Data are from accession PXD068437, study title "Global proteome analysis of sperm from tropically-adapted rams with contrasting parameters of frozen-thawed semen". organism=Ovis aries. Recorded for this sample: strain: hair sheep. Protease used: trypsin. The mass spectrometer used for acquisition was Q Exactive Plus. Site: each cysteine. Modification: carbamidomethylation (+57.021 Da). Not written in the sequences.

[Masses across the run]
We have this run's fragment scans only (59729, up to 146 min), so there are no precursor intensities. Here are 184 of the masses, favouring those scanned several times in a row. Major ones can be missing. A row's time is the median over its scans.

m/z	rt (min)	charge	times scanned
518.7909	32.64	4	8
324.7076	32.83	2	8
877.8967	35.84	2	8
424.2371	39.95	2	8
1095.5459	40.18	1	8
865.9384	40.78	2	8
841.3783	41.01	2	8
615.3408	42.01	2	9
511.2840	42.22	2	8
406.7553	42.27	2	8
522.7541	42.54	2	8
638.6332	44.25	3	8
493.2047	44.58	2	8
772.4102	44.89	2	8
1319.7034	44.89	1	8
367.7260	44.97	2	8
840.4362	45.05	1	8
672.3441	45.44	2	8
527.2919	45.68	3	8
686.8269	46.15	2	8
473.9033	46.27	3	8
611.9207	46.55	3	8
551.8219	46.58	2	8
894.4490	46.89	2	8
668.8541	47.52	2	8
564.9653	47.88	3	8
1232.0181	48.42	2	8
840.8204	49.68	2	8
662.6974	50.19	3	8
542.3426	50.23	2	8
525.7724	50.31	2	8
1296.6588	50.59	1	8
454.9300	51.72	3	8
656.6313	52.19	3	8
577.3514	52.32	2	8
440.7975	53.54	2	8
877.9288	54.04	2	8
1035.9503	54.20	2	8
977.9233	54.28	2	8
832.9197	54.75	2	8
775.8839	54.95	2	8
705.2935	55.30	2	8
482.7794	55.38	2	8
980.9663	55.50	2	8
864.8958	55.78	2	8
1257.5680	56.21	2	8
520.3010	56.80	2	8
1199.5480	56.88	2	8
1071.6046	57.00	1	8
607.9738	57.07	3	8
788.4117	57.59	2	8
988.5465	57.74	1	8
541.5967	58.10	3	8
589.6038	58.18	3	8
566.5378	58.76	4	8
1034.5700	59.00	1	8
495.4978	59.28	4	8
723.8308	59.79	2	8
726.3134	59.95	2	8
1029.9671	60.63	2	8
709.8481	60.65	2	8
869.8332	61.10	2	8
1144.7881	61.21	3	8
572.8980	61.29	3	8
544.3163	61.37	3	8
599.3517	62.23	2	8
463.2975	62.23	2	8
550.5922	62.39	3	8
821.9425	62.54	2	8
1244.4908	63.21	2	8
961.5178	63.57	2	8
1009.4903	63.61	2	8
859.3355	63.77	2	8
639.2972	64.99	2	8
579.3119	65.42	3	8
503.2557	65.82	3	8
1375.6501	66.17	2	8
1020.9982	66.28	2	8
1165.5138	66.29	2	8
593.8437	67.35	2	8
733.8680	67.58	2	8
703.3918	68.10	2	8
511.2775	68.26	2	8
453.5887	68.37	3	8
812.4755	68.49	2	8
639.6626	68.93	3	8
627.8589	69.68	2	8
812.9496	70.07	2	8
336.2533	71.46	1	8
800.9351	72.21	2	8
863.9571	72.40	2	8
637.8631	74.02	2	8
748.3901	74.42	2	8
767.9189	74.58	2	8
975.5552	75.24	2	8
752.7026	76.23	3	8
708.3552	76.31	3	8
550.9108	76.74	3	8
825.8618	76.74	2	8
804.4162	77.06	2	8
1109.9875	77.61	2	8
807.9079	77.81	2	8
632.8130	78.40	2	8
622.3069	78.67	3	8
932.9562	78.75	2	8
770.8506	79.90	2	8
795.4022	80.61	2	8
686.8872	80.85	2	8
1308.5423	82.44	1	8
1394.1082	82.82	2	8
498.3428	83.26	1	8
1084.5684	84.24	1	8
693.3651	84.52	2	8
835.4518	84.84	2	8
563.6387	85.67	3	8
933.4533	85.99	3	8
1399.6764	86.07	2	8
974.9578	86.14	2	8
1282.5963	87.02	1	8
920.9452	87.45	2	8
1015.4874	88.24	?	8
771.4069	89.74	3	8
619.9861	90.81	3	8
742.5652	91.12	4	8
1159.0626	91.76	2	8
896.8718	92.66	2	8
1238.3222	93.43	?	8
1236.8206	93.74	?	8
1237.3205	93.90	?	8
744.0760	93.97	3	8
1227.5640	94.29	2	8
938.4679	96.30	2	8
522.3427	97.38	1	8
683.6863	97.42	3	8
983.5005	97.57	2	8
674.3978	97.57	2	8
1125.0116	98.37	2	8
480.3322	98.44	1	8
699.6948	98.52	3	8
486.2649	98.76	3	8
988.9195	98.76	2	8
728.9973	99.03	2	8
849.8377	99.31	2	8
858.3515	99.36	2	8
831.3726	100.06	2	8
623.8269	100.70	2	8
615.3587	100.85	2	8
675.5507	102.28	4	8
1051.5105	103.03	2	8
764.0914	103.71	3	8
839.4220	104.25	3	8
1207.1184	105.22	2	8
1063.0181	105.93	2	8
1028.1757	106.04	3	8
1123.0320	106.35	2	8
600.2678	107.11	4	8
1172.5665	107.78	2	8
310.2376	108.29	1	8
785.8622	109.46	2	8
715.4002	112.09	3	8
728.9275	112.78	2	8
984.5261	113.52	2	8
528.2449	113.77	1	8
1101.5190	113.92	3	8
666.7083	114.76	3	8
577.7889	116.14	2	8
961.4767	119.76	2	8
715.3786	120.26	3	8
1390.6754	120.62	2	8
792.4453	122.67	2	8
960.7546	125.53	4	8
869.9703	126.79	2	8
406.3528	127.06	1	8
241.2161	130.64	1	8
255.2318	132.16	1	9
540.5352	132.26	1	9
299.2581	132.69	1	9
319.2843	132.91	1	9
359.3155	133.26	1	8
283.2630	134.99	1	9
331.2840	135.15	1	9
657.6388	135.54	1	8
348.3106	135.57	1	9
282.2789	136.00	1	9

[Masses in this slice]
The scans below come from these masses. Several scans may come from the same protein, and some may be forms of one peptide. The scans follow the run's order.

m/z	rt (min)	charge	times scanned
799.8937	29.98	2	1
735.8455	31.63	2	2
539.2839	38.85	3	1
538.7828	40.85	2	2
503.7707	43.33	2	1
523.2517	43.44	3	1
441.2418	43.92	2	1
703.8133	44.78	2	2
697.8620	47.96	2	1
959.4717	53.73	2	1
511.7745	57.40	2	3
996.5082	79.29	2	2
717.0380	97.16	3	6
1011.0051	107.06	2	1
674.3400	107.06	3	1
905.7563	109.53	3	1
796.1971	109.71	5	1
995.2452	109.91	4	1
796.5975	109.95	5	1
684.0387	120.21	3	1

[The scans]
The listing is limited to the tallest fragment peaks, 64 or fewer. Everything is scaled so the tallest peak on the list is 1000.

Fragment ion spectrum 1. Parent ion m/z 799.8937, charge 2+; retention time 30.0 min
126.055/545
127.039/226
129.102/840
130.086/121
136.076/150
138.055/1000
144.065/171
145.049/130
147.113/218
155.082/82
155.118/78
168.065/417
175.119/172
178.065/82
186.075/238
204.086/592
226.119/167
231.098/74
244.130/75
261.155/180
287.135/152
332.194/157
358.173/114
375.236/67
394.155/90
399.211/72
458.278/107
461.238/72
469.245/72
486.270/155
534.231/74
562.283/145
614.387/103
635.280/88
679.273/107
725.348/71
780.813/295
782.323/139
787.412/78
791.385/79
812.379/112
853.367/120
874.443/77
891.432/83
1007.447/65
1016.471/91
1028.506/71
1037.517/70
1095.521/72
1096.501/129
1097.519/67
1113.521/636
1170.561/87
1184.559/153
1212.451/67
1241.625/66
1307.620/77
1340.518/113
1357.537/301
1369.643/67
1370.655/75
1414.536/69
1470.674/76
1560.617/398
Annotated peaks:
* 147.113 = y1
* 261.155 = y2
* 332.194 = y3
* 461.238 = y4
* 562.283 = y5
* 725.348 = y6
* 812.379 = y7
* 1016.471 = y9
* 1113.521 = y10
* 1184.559 = y11
* 1369.643 = y13
* 1470.674 = y14
* 486.270 = b5
* 787.412 = b8
* 874.443 = b9
* 1037.517 = b10
* 129.102 = y1-H2O
* 130.086 = y1-NH3
* 244.130 = y2-NH3
* 1095.521 = y10-H2O
* 1096.501 = y10-NH3
* 469.245 = b5-NH3
* 791.385 = precursor-NH3 2+
* 226.119 = int. APG
* 287.135 = int. TGQ
* 358.173 = int. TGQA
* 136.076 = imm(Y)
* 1370.655 = y13 M+1
Best candidate: KTGQAPGFSYTEANK
Confidence: almost certain
Source protein: Uncharacterized protein (JEQ12_009481, A0A6P7DPN1)

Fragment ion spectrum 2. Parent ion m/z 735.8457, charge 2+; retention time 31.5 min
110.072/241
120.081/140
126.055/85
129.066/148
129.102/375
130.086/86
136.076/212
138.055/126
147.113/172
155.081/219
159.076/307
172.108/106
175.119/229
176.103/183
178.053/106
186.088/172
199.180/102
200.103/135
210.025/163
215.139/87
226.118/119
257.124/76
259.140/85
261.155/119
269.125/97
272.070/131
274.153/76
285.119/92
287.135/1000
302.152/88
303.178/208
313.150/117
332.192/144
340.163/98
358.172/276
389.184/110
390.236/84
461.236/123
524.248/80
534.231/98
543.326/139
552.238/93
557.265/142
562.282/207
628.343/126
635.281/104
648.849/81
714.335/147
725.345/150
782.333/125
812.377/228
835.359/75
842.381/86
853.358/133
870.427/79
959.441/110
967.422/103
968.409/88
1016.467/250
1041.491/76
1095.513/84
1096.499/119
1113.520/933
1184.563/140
Relative to scan 1, the neutral mass is about 128.10 Da lighter. The peaks in common include that scan's y3, y4, y5, y6, y7, y9, y10 and y11. Shifted by that mass: that scan's b5 to 358.172 (b4 here).
Annotated peaks:
* 147.113 = y1
* 261.155 = y2
* 332.192 = y3
* 461.236 = y4
* 562.282 = y5
* 725.345 = y6
* 812.377 = y7
* 959.441 = y8
* 1016.467 = y9
* 1113.520 = y10
* 557.265 = y10 2+
* 1184.563 = y11
* 159.076 = b2
* 287.135 = b3
* 358.172 = b4
* 129.102 = y1-H2O
* 130.086 = y1-NH3
* 1095.513 = y10-H2O
* 1096.499 = y10-NH3
* 269.125 = b3-H2O
* 340.163 = b4-H2O
* 259.140 = a3
* 155.081 = int. PG
* 172.108 = int. QA-CO
* 186.088 = int. GQ
* 200.103 = int. QA
* 226.118 = int. APG
* 257.124 = int. GQA
* 389.184 = int. PGFS
* 120.081 = imm(F)
* 136.076 = imm(Y)
Best candidate: TGQAPGFSYTEANK
Confidence: almost certain
Source protein: Uncharacterized protein (JEQ12_009481, A0A6P7DPN1)

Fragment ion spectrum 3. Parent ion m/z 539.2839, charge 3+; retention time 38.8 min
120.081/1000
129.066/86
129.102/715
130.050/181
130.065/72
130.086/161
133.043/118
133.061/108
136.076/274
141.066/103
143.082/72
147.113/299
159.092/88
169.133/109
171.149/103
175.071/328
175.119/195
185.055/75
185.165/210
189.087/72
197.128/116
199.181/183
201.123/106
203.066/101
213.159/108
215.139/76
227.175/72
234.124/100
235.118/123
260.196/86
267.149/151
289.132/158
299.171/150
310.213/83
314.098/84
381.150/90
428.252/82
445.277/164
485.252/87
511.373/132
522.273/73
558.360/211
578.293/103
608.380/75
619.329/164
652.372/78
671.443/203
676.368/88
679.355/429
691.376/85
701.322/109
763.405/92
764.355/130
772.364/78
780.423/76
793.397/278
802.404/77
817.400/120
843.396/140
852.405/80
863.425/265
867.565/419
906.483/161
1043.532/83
Annotated peaks:
* 147.113 = y1
* 260.196 = y2
* 445.277 = y4
* 558.360 = y5
* 671.443 = y6
* 867.565 = y8
* 203.066 = b2
* 129.102 = y1-H2O
* 130.086 = y1-NH3
* 428.252 = y4-NH3
* 185.055 = b2-H2O
* 314.098 = b3-H2O
* 175.071 = a2
* 299.171 = int. INA
* 310.213 = int. PVI
* 485.252 = int. CKPV
* 608.380 = int. PVIINA
* 133.043 = imm(C(cam))
Best candidate: DSEECKPVIINALK
Confidence: almost certain
Source protein: Kelch-like protein 10 (JEQ12_002753, A0A6P3EIV1)

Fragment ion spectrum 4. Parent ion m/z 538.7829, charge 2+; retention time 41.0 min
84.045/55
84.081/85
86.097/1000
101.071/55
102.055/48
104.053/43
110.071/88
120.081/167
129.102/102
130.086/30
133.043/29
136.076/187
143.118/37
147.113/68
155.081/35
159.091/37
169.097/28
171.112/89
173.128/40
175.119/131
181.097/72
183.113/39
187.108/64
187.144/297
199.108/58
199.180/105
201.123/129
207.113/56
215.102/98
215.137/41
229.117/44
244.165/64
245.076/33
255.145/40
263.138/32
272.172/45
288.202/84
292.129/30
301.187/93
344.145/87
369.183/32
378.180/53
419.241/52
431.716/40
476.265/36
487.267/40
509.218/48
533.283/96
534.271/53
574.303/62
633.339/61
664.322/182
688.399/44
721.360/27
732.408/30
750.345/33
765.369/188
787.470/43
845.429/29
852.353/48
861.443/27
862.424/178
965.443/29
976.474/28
Annotated peaks:
* 175.119 = y1
* 272.172 = y2
* 533.283 = y4
* 664.322 = y5
* 765.369 = y6
* 862.424 = y7
* 431.716 = y7 2+
* 215.137 = b2
* 255.145 = y2-NH3
* 187.144 = a2
* 171.112 = int. PT-CO
* 181.097 = int. PT-H2O
* 199.108 = int. PT
* 86.097 = imm(L/I)
* 104.053 = imm(M)
* 120.081 = imm(F)
Best candidate: TIPTMFNPR
Confidence: almost certain
Source protein: Kelch-like protein 10 (JEQ12_002753, A0A6P3EIV1)

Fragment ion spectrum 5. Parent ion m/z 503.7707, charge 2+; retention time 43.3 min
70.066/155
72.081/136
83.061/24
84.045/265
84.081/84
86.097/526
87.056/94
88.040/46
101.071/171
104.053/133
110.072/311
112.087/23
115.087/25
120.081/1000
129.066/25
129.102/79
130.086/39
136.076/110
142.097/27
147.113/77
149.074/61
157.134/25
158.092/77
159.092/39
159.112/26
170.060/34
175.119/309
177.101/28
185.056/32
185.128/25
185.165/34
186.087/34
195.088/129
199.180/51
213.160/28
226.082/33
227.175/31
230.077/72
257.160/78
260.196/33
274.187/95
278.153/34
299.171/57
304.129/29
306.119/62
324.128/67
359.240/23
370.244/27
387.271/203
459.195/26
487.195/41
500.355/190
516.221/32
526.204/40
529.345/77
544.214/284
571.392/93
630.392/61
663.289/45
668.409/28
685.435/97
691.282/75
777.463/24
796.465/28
Annotated peaks:
* 175.119 = y1
* 359.240 = y3
* 529.345 = y5
* 630.392 = y6
* 777.463 = y7
* 230.077 = b2
* 158.092 = y1-NH3
* 88.040 = a1
* 86.097 = imm(L/I)
* 87.056 = imm(N)
* 112.087 = imm(R-NH3)
* 120.081 = imm(F)
Best candidate: DNFTGLALR
Confidence: almost certain
Source protein: Kelch-like protein 10 (JEQ12_002753, A0A6P3EIV1)

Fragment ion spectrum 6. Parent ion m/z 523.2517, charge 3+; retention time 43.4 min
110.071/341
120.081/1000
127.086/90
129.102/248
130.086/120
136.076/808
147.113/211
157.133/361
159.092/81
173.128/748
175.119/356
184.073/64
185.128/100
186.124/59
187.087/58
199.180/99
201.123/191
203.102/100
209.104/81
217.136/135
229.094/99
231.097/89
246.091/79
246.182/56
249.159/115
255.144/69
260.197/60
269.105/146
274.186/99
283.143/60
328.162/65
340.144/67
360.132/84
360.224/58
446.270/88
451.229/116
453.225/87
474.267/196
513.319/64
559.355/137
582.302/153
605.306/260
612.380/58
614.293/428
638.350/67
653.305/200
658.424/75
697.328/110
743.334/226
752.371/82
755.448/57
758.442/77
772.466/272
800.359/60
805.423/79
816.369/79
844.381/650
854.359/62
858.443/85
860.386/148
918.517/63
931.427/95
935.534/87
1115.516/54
Annotated peaks:
* 147.113 = y1
* 246.182 = y2
* 360.224 = y3
* 474.267 = y4
* 605.306 = y5
* 752.371 = y6
* 1115.516 = y9
* 185.128 = b2
* 453.225 = b4
* 653.305 = b6
* 816.369 = b7
* 129.102 = y1-H2O
* 130.086 = y1-NH3
* 157.133 = a2
* 328.162 = int. NNV
* 340.144 = int. MHA
* 360.132 = int. MNN
* 110.071 = imm(H)
* 120.081 = imm(F)
* 136.076 = imm(Y)
Best candidate: ALMHAEYFMNNVK
Confidence: almost certain
Source protein: Kelch-like protein 10 (JEQ12_002753, A0A6P3EIV1)

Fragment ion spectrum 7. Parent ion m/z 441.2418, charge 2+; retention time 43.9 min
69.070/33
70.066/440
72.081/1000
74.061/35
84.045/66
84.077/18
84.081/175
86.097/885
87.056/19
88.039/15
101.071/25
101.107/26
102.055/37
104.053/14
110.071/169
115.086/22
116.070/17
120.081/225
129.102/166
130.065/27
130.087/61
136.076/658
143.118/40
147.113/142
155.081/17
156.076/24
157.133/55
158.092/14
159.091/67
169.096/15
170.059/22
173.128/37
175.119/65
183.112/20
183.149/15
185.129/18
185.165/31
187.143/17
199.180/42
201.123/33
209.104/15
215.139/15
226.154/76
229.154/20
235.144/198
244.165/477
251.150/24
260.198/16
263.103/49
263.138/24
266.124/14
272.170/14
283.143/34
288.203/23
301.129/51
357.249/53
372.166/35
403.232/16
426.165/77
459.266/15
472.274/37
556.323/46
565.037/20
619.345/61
Annotated peaks:
* 147.113 = y1
* 244.165 = y2
* 357.249 = y3
* 472.274 = y4
* 619.345 = y5
* 263.138 = b2
* 129.102 = y1-H2O
* 130.087 = y1-NH3
* 226.154 = y2-H2O
* 235.144 = a2
* 263.103 = int. FD
* 426.165 = int. YFD
* 70.066 = imm(P)
* 72.081 = imm(V)
* 84.081 = imm(K-NH3)
* 86.097 = imm(L/I)
* 88.039 = imm(D)
* 101.107 = imm(K)
* 120.081 = imm(F)
* 136.076 = imm(Y)
Best candidate: VYFDLPK
Confidence: almost certain
Source protein: Uncharacterized protein (JEQ12_015604, A0A836D3Q6)

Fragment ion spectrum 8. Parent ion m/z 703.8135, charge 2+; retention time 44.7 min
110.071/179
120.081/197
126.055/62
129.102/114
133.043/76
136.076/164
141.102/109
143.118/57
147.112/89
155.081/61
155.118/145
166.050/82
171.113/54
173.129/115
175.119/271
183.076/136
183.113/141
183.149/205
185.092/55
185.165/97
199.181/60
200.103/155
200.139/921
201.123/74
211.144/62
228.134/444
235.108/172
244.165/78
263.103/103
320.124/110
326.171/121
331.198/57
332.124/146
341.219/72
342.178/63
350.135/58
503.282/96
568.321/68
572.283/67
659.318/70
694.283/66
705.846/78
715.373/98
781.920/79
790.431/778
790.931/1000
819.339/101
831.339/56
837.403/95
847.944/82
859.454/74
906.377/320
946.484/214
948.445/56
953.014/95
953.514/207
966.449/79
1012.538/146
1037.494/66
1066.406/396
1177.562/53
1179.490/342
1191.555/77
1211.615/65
Annotated peaks:
* 175.119 = y1
* 572.283 = y4
* 659.318 = y5
* 819.339 = y6
* 906.377 = y7
* 1066.406 = y8
* 1179.490 = y9
* 228.134 = b2
* 341.219 = b3
* 200.139 = a2
* 120.081 = imm(F)
* 133.043 = imm(C(cam))
* 136.076 = imm(Y)
Best candidate: NILCSCSSYFR
Confidence: almost certain
Source protein: Kelch-like protein 10 (JEQ12_002753, A0A6P3EIV1)

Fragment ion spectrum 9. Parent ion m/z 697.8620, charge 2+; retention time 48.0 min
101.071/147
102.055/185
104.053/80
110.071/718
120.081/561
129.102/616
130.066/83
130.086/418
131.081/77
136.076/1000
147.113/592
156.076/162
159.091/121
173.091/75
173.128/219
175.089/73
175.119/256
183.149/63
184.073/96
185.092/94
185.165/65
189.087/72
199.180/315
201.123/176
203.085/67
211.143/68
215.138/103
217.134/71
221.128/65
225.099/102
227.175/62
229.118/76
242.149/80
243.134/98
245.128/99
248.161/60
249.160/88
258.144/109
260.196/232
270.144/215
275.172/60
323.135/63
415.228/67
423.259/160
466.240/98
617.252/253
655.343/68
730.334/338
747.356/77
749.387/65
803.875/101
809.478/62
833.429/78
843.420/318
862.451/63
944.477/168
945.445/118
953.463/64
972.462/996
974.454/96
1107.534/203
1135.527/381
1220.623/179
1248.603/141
Annotated peaks:
* 147.113 = y1
* 260.196 = y2
* 423.259 = y3
* 617.252 = b5
* 730.334 = b6
* 843.420 = b7
* 972.462 = b8
* 1135.527 = b9
* 1248.603 = b10
* 129.102 = y1-H2O
* 130.086 = y1-NH3
* 189.087 = a2
* 1107.534 = a9
* 199.180 = int. LI-CO
* 201.123 = int. DL-CO
* 215.138 = int. IE-CO
* 227.175 = int. LI
* 229.118 = int. DL
* 243.134 = int. IE
* 102.055 = imm(E)
* 136.076 = imm(Y)
Best candidate: SEREDLIEYLK
Confidence: almost certain
Source protein: Uncharacterized protein (JEQ12_009481, A0A6P7DPN1)

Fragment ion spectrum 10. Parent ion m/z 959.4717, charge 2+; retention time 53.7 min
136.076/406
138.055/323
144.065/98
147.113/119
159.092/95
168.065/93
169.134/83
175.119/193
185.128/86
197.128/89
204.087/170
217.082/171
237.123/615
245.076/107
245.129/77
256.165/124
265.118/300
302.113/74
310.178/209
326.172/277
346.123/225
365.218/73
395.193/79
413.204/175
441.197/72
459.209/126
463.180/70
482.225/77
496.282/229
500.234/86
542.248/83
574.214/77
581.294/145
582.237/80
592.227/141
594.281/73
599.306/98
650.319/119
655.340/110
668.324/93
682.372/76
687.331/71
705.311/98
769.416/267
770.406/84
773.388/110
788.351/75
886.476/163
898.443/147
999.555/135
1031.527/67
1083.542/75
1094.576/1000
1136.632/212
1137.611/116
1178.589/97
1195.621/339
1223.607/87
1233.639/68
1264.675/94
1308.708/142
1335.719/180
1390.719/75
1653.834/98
Annotated peaks:
* 147.113 = y1
* 310.178 = y2
* 496.282 = y4
* 682.372 = y6
* 769.416 = y7
* 898.443 = y8
* 1094.576 = y10
* 1195.621 = y11
* 1308.708 = y12
* 1653.834 = y15
* 265.118 = b2
* 1178.589 = y11-NH3
* 463.180 = b4-H2O
* 592.227 = b5-H2O
* 705.311 = b6-H2O
* 237.123 = a2
* 169.134 = int. PV-CO
* 197.128 = int. PV
* 217.082 = int. TD
* 245.076 = int. DE
* 326.172 = int. PVE
* 346.123 = int. TDE
* 413.204 = int. PVES
* 459.209 = int. TDEL
* 500.234 = int. PVESS
* 599.306 = int. PVESSV
* 136.076 = imm(Y)
Best candidate: TYTDELTPVESSVSVYK
Confidence: almost certain
Source protein: NADH:ubiquinone oxidoreductase core subunit S3 (NDUFS3, A0AC11BTE5)
Probably mixed in: ALAYYAQHLLTTNQPGR/2 at m/z 959.00, with y1 175.119, b2 185.128, b3 256.165, y7 773.388, y8 886.476, y9 999.555, b9 1031.527, y11 1264.675, y12 1335.719

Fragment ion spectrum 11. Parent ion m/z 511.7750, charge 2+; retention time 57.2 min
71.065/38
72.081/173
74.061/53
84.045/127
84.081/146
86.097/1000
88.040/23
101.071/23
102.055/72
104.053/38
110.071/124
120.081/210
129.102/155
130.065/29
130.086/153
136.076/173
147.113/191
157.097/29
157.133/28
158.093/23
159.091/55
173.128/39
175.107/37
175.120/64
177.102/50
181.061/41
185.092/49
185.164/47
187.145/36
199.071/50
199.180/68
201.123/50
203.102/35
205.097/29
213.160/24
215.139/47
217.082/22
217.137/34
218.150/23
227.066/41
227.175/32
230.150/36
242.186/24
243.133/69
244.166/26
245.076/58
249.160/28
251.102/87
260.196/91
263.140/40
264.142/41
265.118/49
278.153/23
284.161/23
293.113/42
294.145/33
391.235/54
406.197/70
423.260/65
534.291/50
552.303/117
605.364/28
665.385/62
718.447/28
Relative to scan 9, this peptide measures about 372.17 Da lighter. The peaks in common include scan 9's y1, y2 and y3. Shifted by that mass: scan 9's b5 to 245.076 (b2 here).
Annotated peaks:
* 147.113 = y1
* 260.196 = y2
* 423.260 = y3
* 552.303 = y4
* 665.385 = y5
* 245.076 = b2
* 129.102 = y1-H2O
* 130.086 = y1-NH3
* 242.186 = y2-H2O
* 534.291 = y4-H2O
* 227.066 = b2-H2O
* 102.055 = a1
* 217.082 = a2
* 199.180 = int. LI-CO
* 215.139 = int. IE-CO
* 227.175 = int. LI
* 243.133 = int. IE
* 265.118 = int. EY-CO
* 293.113 = int. EY
* 406.197 = int. IEY
* 84.045 = imm(E-H2O)
* 84.081 = imm(K-NH3)
* 86.097 = imm(L/I)
* 88.040 = imm(D)
* 136.076 = imm(Y)
Best candidate: EDLIEYLK
Confidence: almost certain
Source protein: Uncharacterized protein (JEQ12_009481, A0A6P7DPN1)

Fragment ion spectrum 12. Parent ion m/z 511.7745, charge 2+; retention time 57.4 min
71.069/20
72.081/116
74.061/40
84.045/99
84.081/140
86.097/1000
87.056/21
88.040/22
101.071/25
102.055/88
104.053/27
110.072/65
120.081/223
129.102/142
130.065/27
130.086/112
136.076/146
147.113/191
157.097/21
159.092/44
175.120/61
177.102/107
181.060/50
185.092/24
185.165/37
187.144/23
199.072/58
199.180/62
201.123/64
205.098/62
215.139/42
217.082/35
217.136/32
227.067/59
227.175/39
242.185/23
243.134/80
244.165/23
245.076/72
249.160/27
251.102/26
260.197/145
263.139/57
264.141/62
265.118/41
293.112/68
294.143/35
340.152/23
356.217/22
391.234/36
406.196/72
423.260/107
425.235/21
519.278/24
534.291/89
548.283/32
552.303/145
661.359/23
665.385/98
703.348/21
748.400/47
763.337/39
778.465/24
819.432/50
The same precursor as scan 11 and at about the same time. The peaks in common include scan 11's b2, y1, y2, y3, y4 and y5.
Annotated peaks:
* 147.113 = y1
* 260.197 = y2
* 423.260 = y3
* 552.303 = y4
* 665.385 = y5
* 778.465 = y6
* 245.076 = b2
* 129.102 = y1-H2O
* 130.086 = y1-NH3
* 242.185 = y2-H2O
* 534.291 = y4-H2O
* 227.067 = b2-H2O
* 340.152 = b3-H2O
* 102.055 = a1
* 217.082 = a2
* 199.180 = int. LI-CO
* 215.139 = int. IE-CO
* 227.175 = int. LI
* 243.134 = int. IE
* 265.118 = int. EY-CO
* 293.112 = int. EY
* 356.217 = int. LIE
* 406.196 = int. IEY
* 519.278 = int. LIEY
* 84.045 = imm(E-H2O)
* 84.081 = imm(K-NH3)
* 86.097 = imm(L/I)
* 88.040 = imm(D)
* 136.076 = imm(Y)
Best candidate: EDLIEYLK
Confidence: almost certain
Source protein: Uncharacterized protein (JEQ12_009481, A0A6P7DPN1)

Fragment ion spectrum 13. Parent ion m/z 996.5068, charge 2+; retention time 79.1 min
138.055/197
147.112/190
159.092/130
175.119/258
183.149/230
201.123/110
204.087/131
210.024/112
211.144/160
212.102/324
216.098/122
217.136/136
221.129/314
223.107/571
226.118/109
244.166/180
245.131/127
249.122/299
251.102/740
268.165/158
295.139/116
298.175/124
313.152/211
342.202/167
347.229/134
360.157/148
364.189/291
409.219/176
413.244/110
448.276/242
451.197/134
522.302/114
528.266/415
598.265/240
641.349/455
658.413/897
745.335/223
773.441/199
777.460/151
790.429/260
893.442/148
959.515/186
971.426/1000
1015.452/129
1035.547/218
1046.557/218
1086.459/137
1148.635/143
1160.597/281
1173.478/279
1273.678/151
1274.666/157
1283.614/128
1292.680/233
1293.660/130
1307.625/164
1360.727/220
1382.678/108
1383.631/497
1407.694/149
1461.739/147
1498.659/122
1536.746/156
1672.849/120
Annotated peaks:
* 147.112 = y1
* 347.229 = y3
* 448.276 = y4
* 658.413 = y6
* 773.441 = y7
* 959.515 = y8
* 1046.557 = y9
* 1160.597 = y10
* 1273.678 = y11
* 1360.727 = y12
* 1461.739 = y13
* 1672.849 = y15
* 249.122 = b2
* 221.129 = a2
* 295.139 = int. PNT-H2O
* 313.152 = int. PNT
* 159.092 = imm(W)
Best candidate: TFAPNTSLNSWDPITSLK
Confidence: almost certain
Source protein: Uncharacterized protein (JEQ12_015604, A0A836D3Q6)

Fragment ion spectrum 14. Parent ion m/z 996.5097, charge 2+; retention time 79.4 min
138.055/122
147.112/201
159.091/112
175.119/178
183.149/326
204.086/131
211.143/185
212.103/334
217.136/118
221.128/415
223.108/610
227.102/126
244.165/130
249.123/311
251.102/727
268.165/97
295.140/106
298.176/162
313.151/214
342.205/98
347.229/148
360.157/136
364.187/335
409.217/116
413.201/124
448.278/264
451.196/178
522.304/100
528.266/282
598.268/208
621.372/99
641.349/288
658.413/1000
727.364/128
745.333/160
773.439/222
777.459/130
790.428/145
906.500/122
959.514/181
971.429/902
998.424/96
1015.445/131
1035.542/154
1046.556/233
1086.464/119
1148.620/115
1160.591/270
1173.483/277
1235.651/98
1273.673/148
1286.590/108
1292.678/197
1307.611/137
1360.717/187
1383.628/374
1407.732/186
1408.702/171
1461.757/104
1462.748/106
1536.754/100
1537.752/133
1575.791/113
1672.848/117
Same precursor as scan 13 and at about the same time. Shared peaks include that scan's y7, y8, y9, y10, y11, y12, y13 and y15.
Annotated peaks:
* 147.112 = y1
* 347.229 = y3
* 448.278 = y4
* 658.413 = y6
* 773.439 = y7
* 959.514 = y8
* 1046.556 = y9
* 1160.591 = y10
* 1273.673 = y11
* 1360.717 = y12
* 1461.757 = y13
* 1575.791 = y14
* 1672.848 = y15
* 249.123 = b2
* 221.128 = a2
* 295.140 = int. PNT-H2O
* 313.151 = int. PNT
* 159.091 = imm(W)
* 1462.748 = y13 M+1
Best candidate: TFAPNTSLNSWDPITSLK
Confidence: almost certain
Source protein: Uncharacterized protein (JEQ12_015604, A0A836D3Q6)

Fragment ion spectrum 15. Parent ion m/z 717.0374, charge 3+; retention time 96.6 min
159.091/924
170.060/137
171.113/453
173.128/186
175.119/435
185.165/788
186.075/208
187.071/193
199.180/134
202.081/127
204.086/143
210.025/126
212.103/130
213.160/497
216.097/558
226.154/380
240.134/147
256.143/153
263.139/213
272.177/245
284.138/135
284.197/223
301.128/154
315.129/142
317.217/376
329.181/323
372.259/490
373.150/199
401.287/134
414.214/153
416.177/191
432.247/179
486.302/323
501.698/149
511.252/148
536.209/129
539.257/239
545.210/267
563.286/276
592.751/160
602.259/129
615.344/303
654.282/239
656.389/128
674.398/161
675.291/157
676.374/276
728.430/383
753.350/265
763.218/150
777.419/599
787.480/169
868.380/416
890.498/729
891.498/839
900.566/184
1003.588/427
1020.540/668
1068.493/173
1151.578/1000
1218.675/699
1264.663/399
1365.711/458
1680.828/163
Annotated peaks:
* 372.259 = y3
* 486.302 = y4
* 615.344 = y5
* 728.430 = y6
* 891.498 = y7
* 1020.540 = y8
* 1151.578 = y9
* 1264.663 = y10
* 1365.711 = y11
* 171.113 = b2
* 284.197 = b3
* 315.129 = int. GEQ
* 373.150 = int. WGE
* 416.177 = int. GEQT
* 159.091 = imm(W)
Best candidate: GIIWGEQTLMEYLENPKK
Confidence: almost certain
Source protein: Uncharacterized protein (JEQ12_009481, A0A6P7DPN1)

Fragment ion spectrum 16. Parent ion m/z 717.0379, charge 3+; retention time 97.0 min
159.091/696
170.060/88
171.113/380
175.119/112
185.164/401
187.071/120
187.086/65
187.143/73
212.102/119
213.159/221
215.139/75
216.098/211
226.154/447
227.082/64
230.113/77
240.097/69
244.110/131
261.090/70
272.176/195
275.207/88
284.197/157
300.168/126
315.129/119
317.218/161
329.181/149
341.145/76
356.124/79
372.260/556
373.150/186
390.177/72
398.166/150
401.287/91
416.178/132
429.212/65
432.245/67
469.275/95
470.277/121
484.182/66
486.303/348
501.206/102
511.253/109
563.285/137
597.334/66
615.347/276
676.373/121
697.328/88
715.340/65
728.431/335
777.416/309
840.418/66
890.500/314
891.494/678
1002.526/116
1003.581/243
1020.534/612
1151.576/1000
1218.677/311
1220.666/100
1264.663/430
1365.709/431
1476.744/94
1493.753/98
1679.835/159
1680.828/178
Same precursor as scan 15 and at about the same time. Shared peaks include that scan's y4, y5, y6, y7, y8, y9, y10 and y11.
Annotated peaks:
* 275.207 = y2
* 372.260 = y3
* 486.303 = y4
* 615.347 = y5
* 728.431 = y6
* 891.494 = y7
* 1020.534 = y8
* 1151.576 = y9
* 1264.663 = y10
* 1365.709 = y11
* 1493.753 = y12
* 1679.835 = y14
* 840.418 = y14 2+
* 171.113 = b2
* 284.197 = b3
* 470.277 = b4
* 469.275 = y4-NH3
* 597.334 = y5-H2O
* 1002.526 = y8-H2O
* 1476.744 = y12-NH3
* 187.071 = int. GE
* 187.143 = int. TL-CO
* 212.102 = int. NP
* 215.139 = int. TL
* 226.154 = int. PK
* 230.113 = int. QT
* 244.110 = int. WG
* 261.090 = int. ME
* 272.176 = int. IW-CO
* 300.168 = int. IW
* 315.129 = int. GEQ
* 341.145 = int. ENP
* 373.150 = int. WGE
* 416.178 = int. GEQT
* 501.206 = int. WGEQ
* 159.091 = imm(W)
* 1680.828 = y14 M+1
Best candidate: GIIWGEQTLMEYLENPKK
Confidence: almost certain
Source protein: Uncharacterized protein (JEQ12_009481, A0A6P7DPN1)

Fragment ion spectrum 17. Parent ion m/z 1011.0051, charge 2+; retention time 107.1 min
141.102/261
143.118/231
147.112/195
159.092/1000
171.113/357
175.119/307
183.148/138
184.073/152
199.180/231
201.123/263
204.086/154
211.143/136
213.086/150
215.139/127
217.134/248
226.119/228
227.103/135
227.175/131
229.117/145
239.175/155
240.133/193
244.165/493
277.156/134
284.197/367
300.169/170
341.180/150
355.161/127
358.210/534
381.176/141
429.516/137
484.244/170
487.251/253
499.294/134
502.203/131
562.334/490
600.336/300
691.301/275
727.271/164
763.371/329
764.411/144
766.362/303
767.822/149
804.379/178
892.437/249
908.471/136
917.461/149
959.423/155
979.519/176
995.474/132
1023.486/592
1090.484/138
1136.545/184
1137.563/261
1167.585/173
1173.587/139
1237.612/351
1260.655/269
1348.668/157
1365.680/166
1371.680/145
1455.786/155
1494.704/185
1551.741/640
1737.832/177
Compared with scan 15, the neutral mass is about 128.09 Da lighter. Recurring here: scan 15's b2 and b3. Moved by the same mass: scan 15's y3 to 244.165 (y2 here), y4 to 358.210 (y3 here), y5 to 487.251 (y4 here), y6 to 600.336 (y5 here), y8 to 892.437 (y7 here).
Annotated peaks:
* 147.112 = y1
* 244.165 = y2
* 358.210 = y3
* 487.251 = y4
* 600.336 = y5
* 892.437 = y7
* 1023.486 = y8
* 1136.545 = y9
* 1237.612 = y10
* 1365.680 = y11
* 1494.704 = y12
* 1551.741 = y13
* 1737.832 = y14
* 171.113 = b2
* 284.197 = b3
* 341.180 = y3-NH3
* 1348.668 = y11-NH3
* 143.118 = a2
* 199.180 = int. II-CO
* 215.139 = int. TL
* 227.175 = int. II
* 277.156 = int. YL
* 300.169 = int. IW
* 159.092 = imm(W)
Best candidate: GIIWGEQTLMEYLENPK
Confidence: almost certain
Source protein: Uncharacterized protein (JEQ12_009481, A0A6P7DPN1)

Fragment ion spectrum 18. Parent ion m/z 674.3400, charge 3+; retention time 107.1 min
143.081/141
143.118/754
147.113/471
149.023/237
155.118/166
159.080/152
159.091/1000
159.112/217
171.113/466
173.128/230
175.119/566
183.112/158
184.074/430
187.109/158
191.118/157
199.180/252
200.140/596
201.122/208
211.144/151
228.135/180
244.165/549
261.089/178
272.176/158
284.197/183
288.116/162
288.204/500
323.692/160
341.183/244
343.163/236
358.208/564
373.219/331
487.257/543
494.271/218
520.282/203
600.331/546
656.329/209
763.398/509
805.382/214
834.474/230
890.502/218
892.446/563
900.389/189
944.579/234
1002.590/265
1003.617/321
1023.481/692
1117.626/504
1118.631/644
Same neutral mass as scan 17, in a different charge state and at about the same time. Recurring here: that scan's b2, b3, y1, y2, y3, y5, y7 and y8.
Annotated peaks:
* 147.113 = y1
* 244.165 = y2
* 358.208 = y3
* 600.331 = y5
* 763.398 = y6
* 892.446 = y7
* 1023.481 = y8
* 171.113 = b2
* 284.197 = b3
* 341.183 = y3-NH3
* 143.118 = a2
* 261.089 = int. ME
* 159.091 = imm(W)
Best candidate: GIIWGEQTLMEYLENPK
Confidence: almost certain
Source protein: Uncharacterized protein (JEQ12_009481, A0A6P7DPN1)

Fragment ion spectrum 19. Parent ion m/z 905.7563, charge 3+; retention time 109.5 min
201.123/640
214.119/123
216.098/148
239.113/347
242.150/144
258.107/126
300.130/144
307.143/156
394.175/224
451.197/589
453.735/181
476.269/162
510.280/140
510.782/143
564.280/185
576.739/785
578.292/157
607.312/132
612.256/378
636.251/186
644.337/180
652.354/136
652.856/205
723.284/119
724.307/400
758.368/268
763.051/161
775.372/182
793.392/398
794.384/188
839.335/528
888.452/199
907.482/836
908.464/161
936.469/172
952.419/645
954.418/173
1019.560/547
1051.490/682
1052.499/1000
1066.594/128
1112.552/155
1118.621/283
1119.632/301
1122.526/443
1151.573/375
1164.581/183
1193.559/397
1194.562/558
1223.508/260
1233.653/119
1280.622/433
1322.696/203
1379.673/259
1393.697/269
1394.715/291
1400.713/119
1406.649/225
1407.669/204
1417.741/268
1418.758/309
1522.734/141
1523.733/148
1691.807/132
Annotated peaks:
* 476.269 = y4
* 607.312 = y5
* 936.469 = y8
* 1051.490 = y9
* 1164.581 = y10
* 1379.673 = y12
* 636.251 = b5
* 723.284 = b6
* 576.739 = b10 2+
* 1223.508 = b11
* 612.256 = b11 2+
Best candidate: [Gln->pyro-Glu]-QYSHHSSVQDAISQLDSELMDITK
Confidence: highly likely
Source protein: Nuclear pore complex protein Nup155 (JEQ12_006911, A0A836CXP2)

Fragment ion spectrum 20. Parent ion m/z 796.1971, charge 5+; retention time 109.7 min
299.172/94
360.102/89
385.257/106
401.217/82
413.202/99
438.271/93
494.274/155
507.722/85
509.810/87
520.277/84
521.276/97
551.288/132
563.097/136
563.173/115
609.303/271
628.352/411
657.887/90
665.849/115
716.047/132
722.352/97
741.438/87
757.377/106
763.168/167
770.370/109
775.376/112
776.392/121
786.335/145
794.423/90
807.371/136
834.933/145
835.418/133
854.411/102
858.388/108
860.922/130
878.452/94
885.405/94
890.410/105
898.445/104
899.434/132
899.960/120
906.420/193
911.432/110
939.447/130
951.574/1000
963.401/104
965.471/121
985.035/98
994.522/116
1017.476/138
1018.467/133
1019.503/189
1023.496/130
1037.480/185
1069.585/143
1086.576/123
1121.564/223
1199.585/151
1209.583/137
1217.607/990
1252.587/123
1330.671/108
Annotated peaks:
* 385.257 = y3
* 628.352 = y5
* 741.438 = y6
* 951.574 = y8
* 834.933 = y14 2+
* 1037.480 = b8
* 1252.587 = b10
* 360.102 = int. EDD
Best candidate: TFDFEHFLSKPEQLTLNMEDDEETKPILGWIPR picked at isotope +1
Confidence: about even
Source protein: Uncharacterized protein (JEQ12_015604, A0A836D3Q6), if the peptide is right

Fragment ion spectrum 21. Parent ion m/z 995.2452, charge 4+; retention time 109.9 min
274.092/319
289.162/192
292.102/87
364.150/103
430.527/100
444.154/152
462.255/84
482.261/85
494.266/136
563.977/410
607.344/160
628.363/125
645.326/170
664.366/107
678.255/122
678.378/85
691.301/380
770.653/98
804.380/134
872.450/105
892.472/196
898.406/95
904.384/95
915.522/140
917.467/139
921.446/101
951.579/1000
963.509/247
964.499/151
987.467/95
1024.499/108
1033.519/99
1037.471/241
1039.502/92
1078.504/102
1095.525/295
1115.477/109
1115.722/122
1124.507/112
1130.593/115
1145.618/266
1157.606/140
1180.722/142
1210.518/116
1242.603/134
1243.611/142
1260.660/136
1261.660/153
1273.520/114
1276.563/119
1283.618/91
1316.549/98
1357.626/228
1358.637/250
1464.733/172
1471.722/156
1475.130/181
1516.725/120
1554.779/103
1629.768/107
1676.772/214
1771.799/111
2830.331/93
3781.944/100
Annotated peaks:
* 628.363 = y5
* 951.579 = y8
* 1180.722 = y10
* 364.150 = b3
* 1037.471 = b8
* 1124.507 = b9
* 645.326 = b16 3+
* 1024.499 = b17 2+
Best candidate: TFDFEHFLSKPEQLTLNMEDDEETKPILGWIPR picked at isotope +2
Confidence: highly likely
Source protein: Uncharacterized protein (JEQ12_015604, A0A836D3Q6)

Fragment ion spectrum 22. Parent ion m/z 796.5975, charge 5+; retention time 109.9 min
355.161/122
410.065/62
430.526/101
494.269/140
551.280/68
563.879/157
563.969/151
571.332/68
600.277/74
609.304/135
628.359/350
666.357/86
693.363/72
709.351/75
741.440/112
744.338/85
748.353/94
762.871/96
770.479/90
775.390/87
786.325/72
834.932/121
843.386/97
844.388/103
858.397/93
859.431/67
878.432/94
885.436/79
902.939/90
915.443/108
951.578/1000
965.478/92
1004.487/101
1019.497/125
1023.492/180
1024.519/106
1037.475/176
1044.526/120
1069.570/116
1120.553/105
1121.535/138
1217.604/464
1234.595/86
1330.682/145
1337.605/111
Annotated peaks:
* 571.332 = y4
* 628.359 = y5
* 741.440 = y6
* 951.578 = y8
* 834.932 = y14 2+
* 1037.475 = b8
* 1024.519 = b17 2+
* 1120.553 = y19-NH3 2+
* 1234.595 = b10-H2O
* 355.161 = int. PEQ
Best candidate: TFDFEHFLSKPEQLTLNMEDDEETKPILGWIPR picked at isotope +3
Confidence: about even
Source protein: Uncharacterized protein (JEQ12_015604, A0A836D3Q6), if the peptide is right

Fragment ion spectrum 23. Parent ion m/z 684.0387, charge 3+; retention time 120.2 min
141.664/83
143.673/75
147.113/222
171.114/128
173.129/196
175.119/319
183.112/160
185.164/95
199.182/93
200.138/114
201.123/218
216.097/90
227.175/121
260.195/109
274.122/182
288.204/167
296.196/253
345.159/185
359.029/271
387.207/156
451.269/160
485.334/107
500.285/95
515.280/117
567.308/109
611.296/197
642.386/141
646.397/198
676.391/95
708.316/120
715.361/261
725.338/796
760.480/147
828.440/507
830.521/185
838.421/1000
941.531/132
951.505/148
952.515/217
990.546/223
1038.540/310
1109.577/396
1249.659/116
Annotated peaks:
* 175.119 = y1
* 288.204 = y2
* 451.269 = y3
* 611.296 = y4
* 725.338 = y5
* 838.421 = y6
* 951.505 = y7
* 1038.540 = y8
* 1109.577 = y9
* 715.361 = b7
* 828.440 = b8
* 941.531 = b9
* 708.316 = y5-NH3
* 173.129 = int. SL-CO
* 183.112 = int. SL-H2O
* 199.182 = int. LI-CO
* 201.123 = int. SL
* 227.175 = int. LI
Best candidate: DKELTGALIASLINCYIR
Confidence: almost certain
Source protein: Nuclear pore complex protein Nup155 (JEQ12_006911, A0A836CXP2)

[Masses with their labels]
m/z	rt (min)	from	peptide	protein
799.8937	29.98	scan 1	KTGQAPGFSYTEANK	Uncharacterized protein (A0A6P7DPN1)
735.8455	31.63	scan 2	TGQAPGFSYTEANK	Uncharacterized protein (A0A6P7DPN1)
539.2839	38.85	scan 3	DSEECKPVIINALK	Kelch-like protein 10 (A0A6P3EIV1)
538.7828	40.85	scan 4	TIPTMFNPR	Kelch-like protein 10 (A0A6P3EIV1)
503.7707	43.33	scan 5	DNFTGLALR	Kelch-like protein 10 (A0A6P3EIV1)
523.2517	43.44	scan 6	ALMHAEYFMNNVK	Kelch-like protein 10 (A0A6P3EIV1)
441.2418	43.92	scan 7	VYFDLPK	Uncharacterized protein (A0A836D3Q6)
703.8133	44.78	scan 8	NILCSCSSYFR	Kelch-like protein 10 (A0A6P3EIV1)
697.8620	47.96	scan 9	SEREDLIEYLK	Uncharacterized protein (A0A6P7DPN1)
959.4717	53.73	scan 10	TYTDELTPVESSVSVYK	NDUFS3
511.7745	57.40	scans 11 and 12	EDLIEYLK	Uncharacterized protein (A0A6P7DPN1)
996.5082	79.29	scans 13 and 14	TFAPNTSLNSWDPITSLK	Uncharacterized protein (A0A836D3Q6)
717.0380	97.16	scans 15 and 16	GIIWGEQTLMEYLENPKK	Uncharacterized protein (A0A6P7DPN1)
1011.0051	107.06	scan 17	GIIWGEQTLMEYLENPK	Uncharacterized protein (A0A6P7DPN1)
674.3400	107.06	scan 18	GIIWGEQTLMEYLENPK	Uncharacterized protein (A0A6P7DPN1)
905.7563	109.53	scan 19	[Gln->pyro-Glu]-QYSHHSSVQDAISQLDSELMDITK	Nuclear pore complex protein Nup155 (A0A836CXP2)
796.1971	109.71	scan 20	TFDFEHFLSKPEQLTLNMEDDEETKPILGWIPR picked at isotope +1 (uncertain)	Uncharacterized protein (A0A836D3Q6), if the peptide is right
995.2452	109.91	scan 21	TFDFEHFLSKPEQLTLNMEDDEETKPILGWIPR picked at isotope +2	Uncharacterized protein (A0A836D3Q6)
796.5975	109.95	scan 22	TFDFEHFLSKPEQLTLNMEDDEETKPILGWIPR picked at isotope +3 (uncertain)	Uncharacterized protein (A0A836D3Q6), if the peptide is right
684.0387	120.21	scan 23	DKELTGALIASLINCYIR	Nuclear pore complex protein Nup155 (A0A836CXP2)

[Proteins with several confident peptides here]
- Scans 1, 2, 9, 11, 12, 15, 16, 17 and 18: 6 peptides of Uncharacterized protein (JEQ12_009481, A0A6P7DPN1). These scans cover residues 40-54, 57-74 and 90-100 of its 105 residues.
- Scans 3, 4, 5, 6 and 8: 5 peptides of Kelch-like protein 10 (JEQ12_002753, A0A6P3EIV1). These scans cover residues 55-65, 232-244, 251-264, 509-517 and 586-594 of its 608 residues.
- Scans 7, 13, 14 and 21: 3 peptides of Uncharacterized protein (JEQ12_015604, A0A836D3Q6). These scans cover residues 370-376, 392-409 and 638-670 of its 729 residues. Scans 20 and 22 may belong here too.
- Scans 19 and 23: 2 peptides of Nuclear pore complex protein Nup155 (JEQ12_006911, A0A836CXP2). These scans cover residues 821-838 and 1155-1178 of its 4486 residues.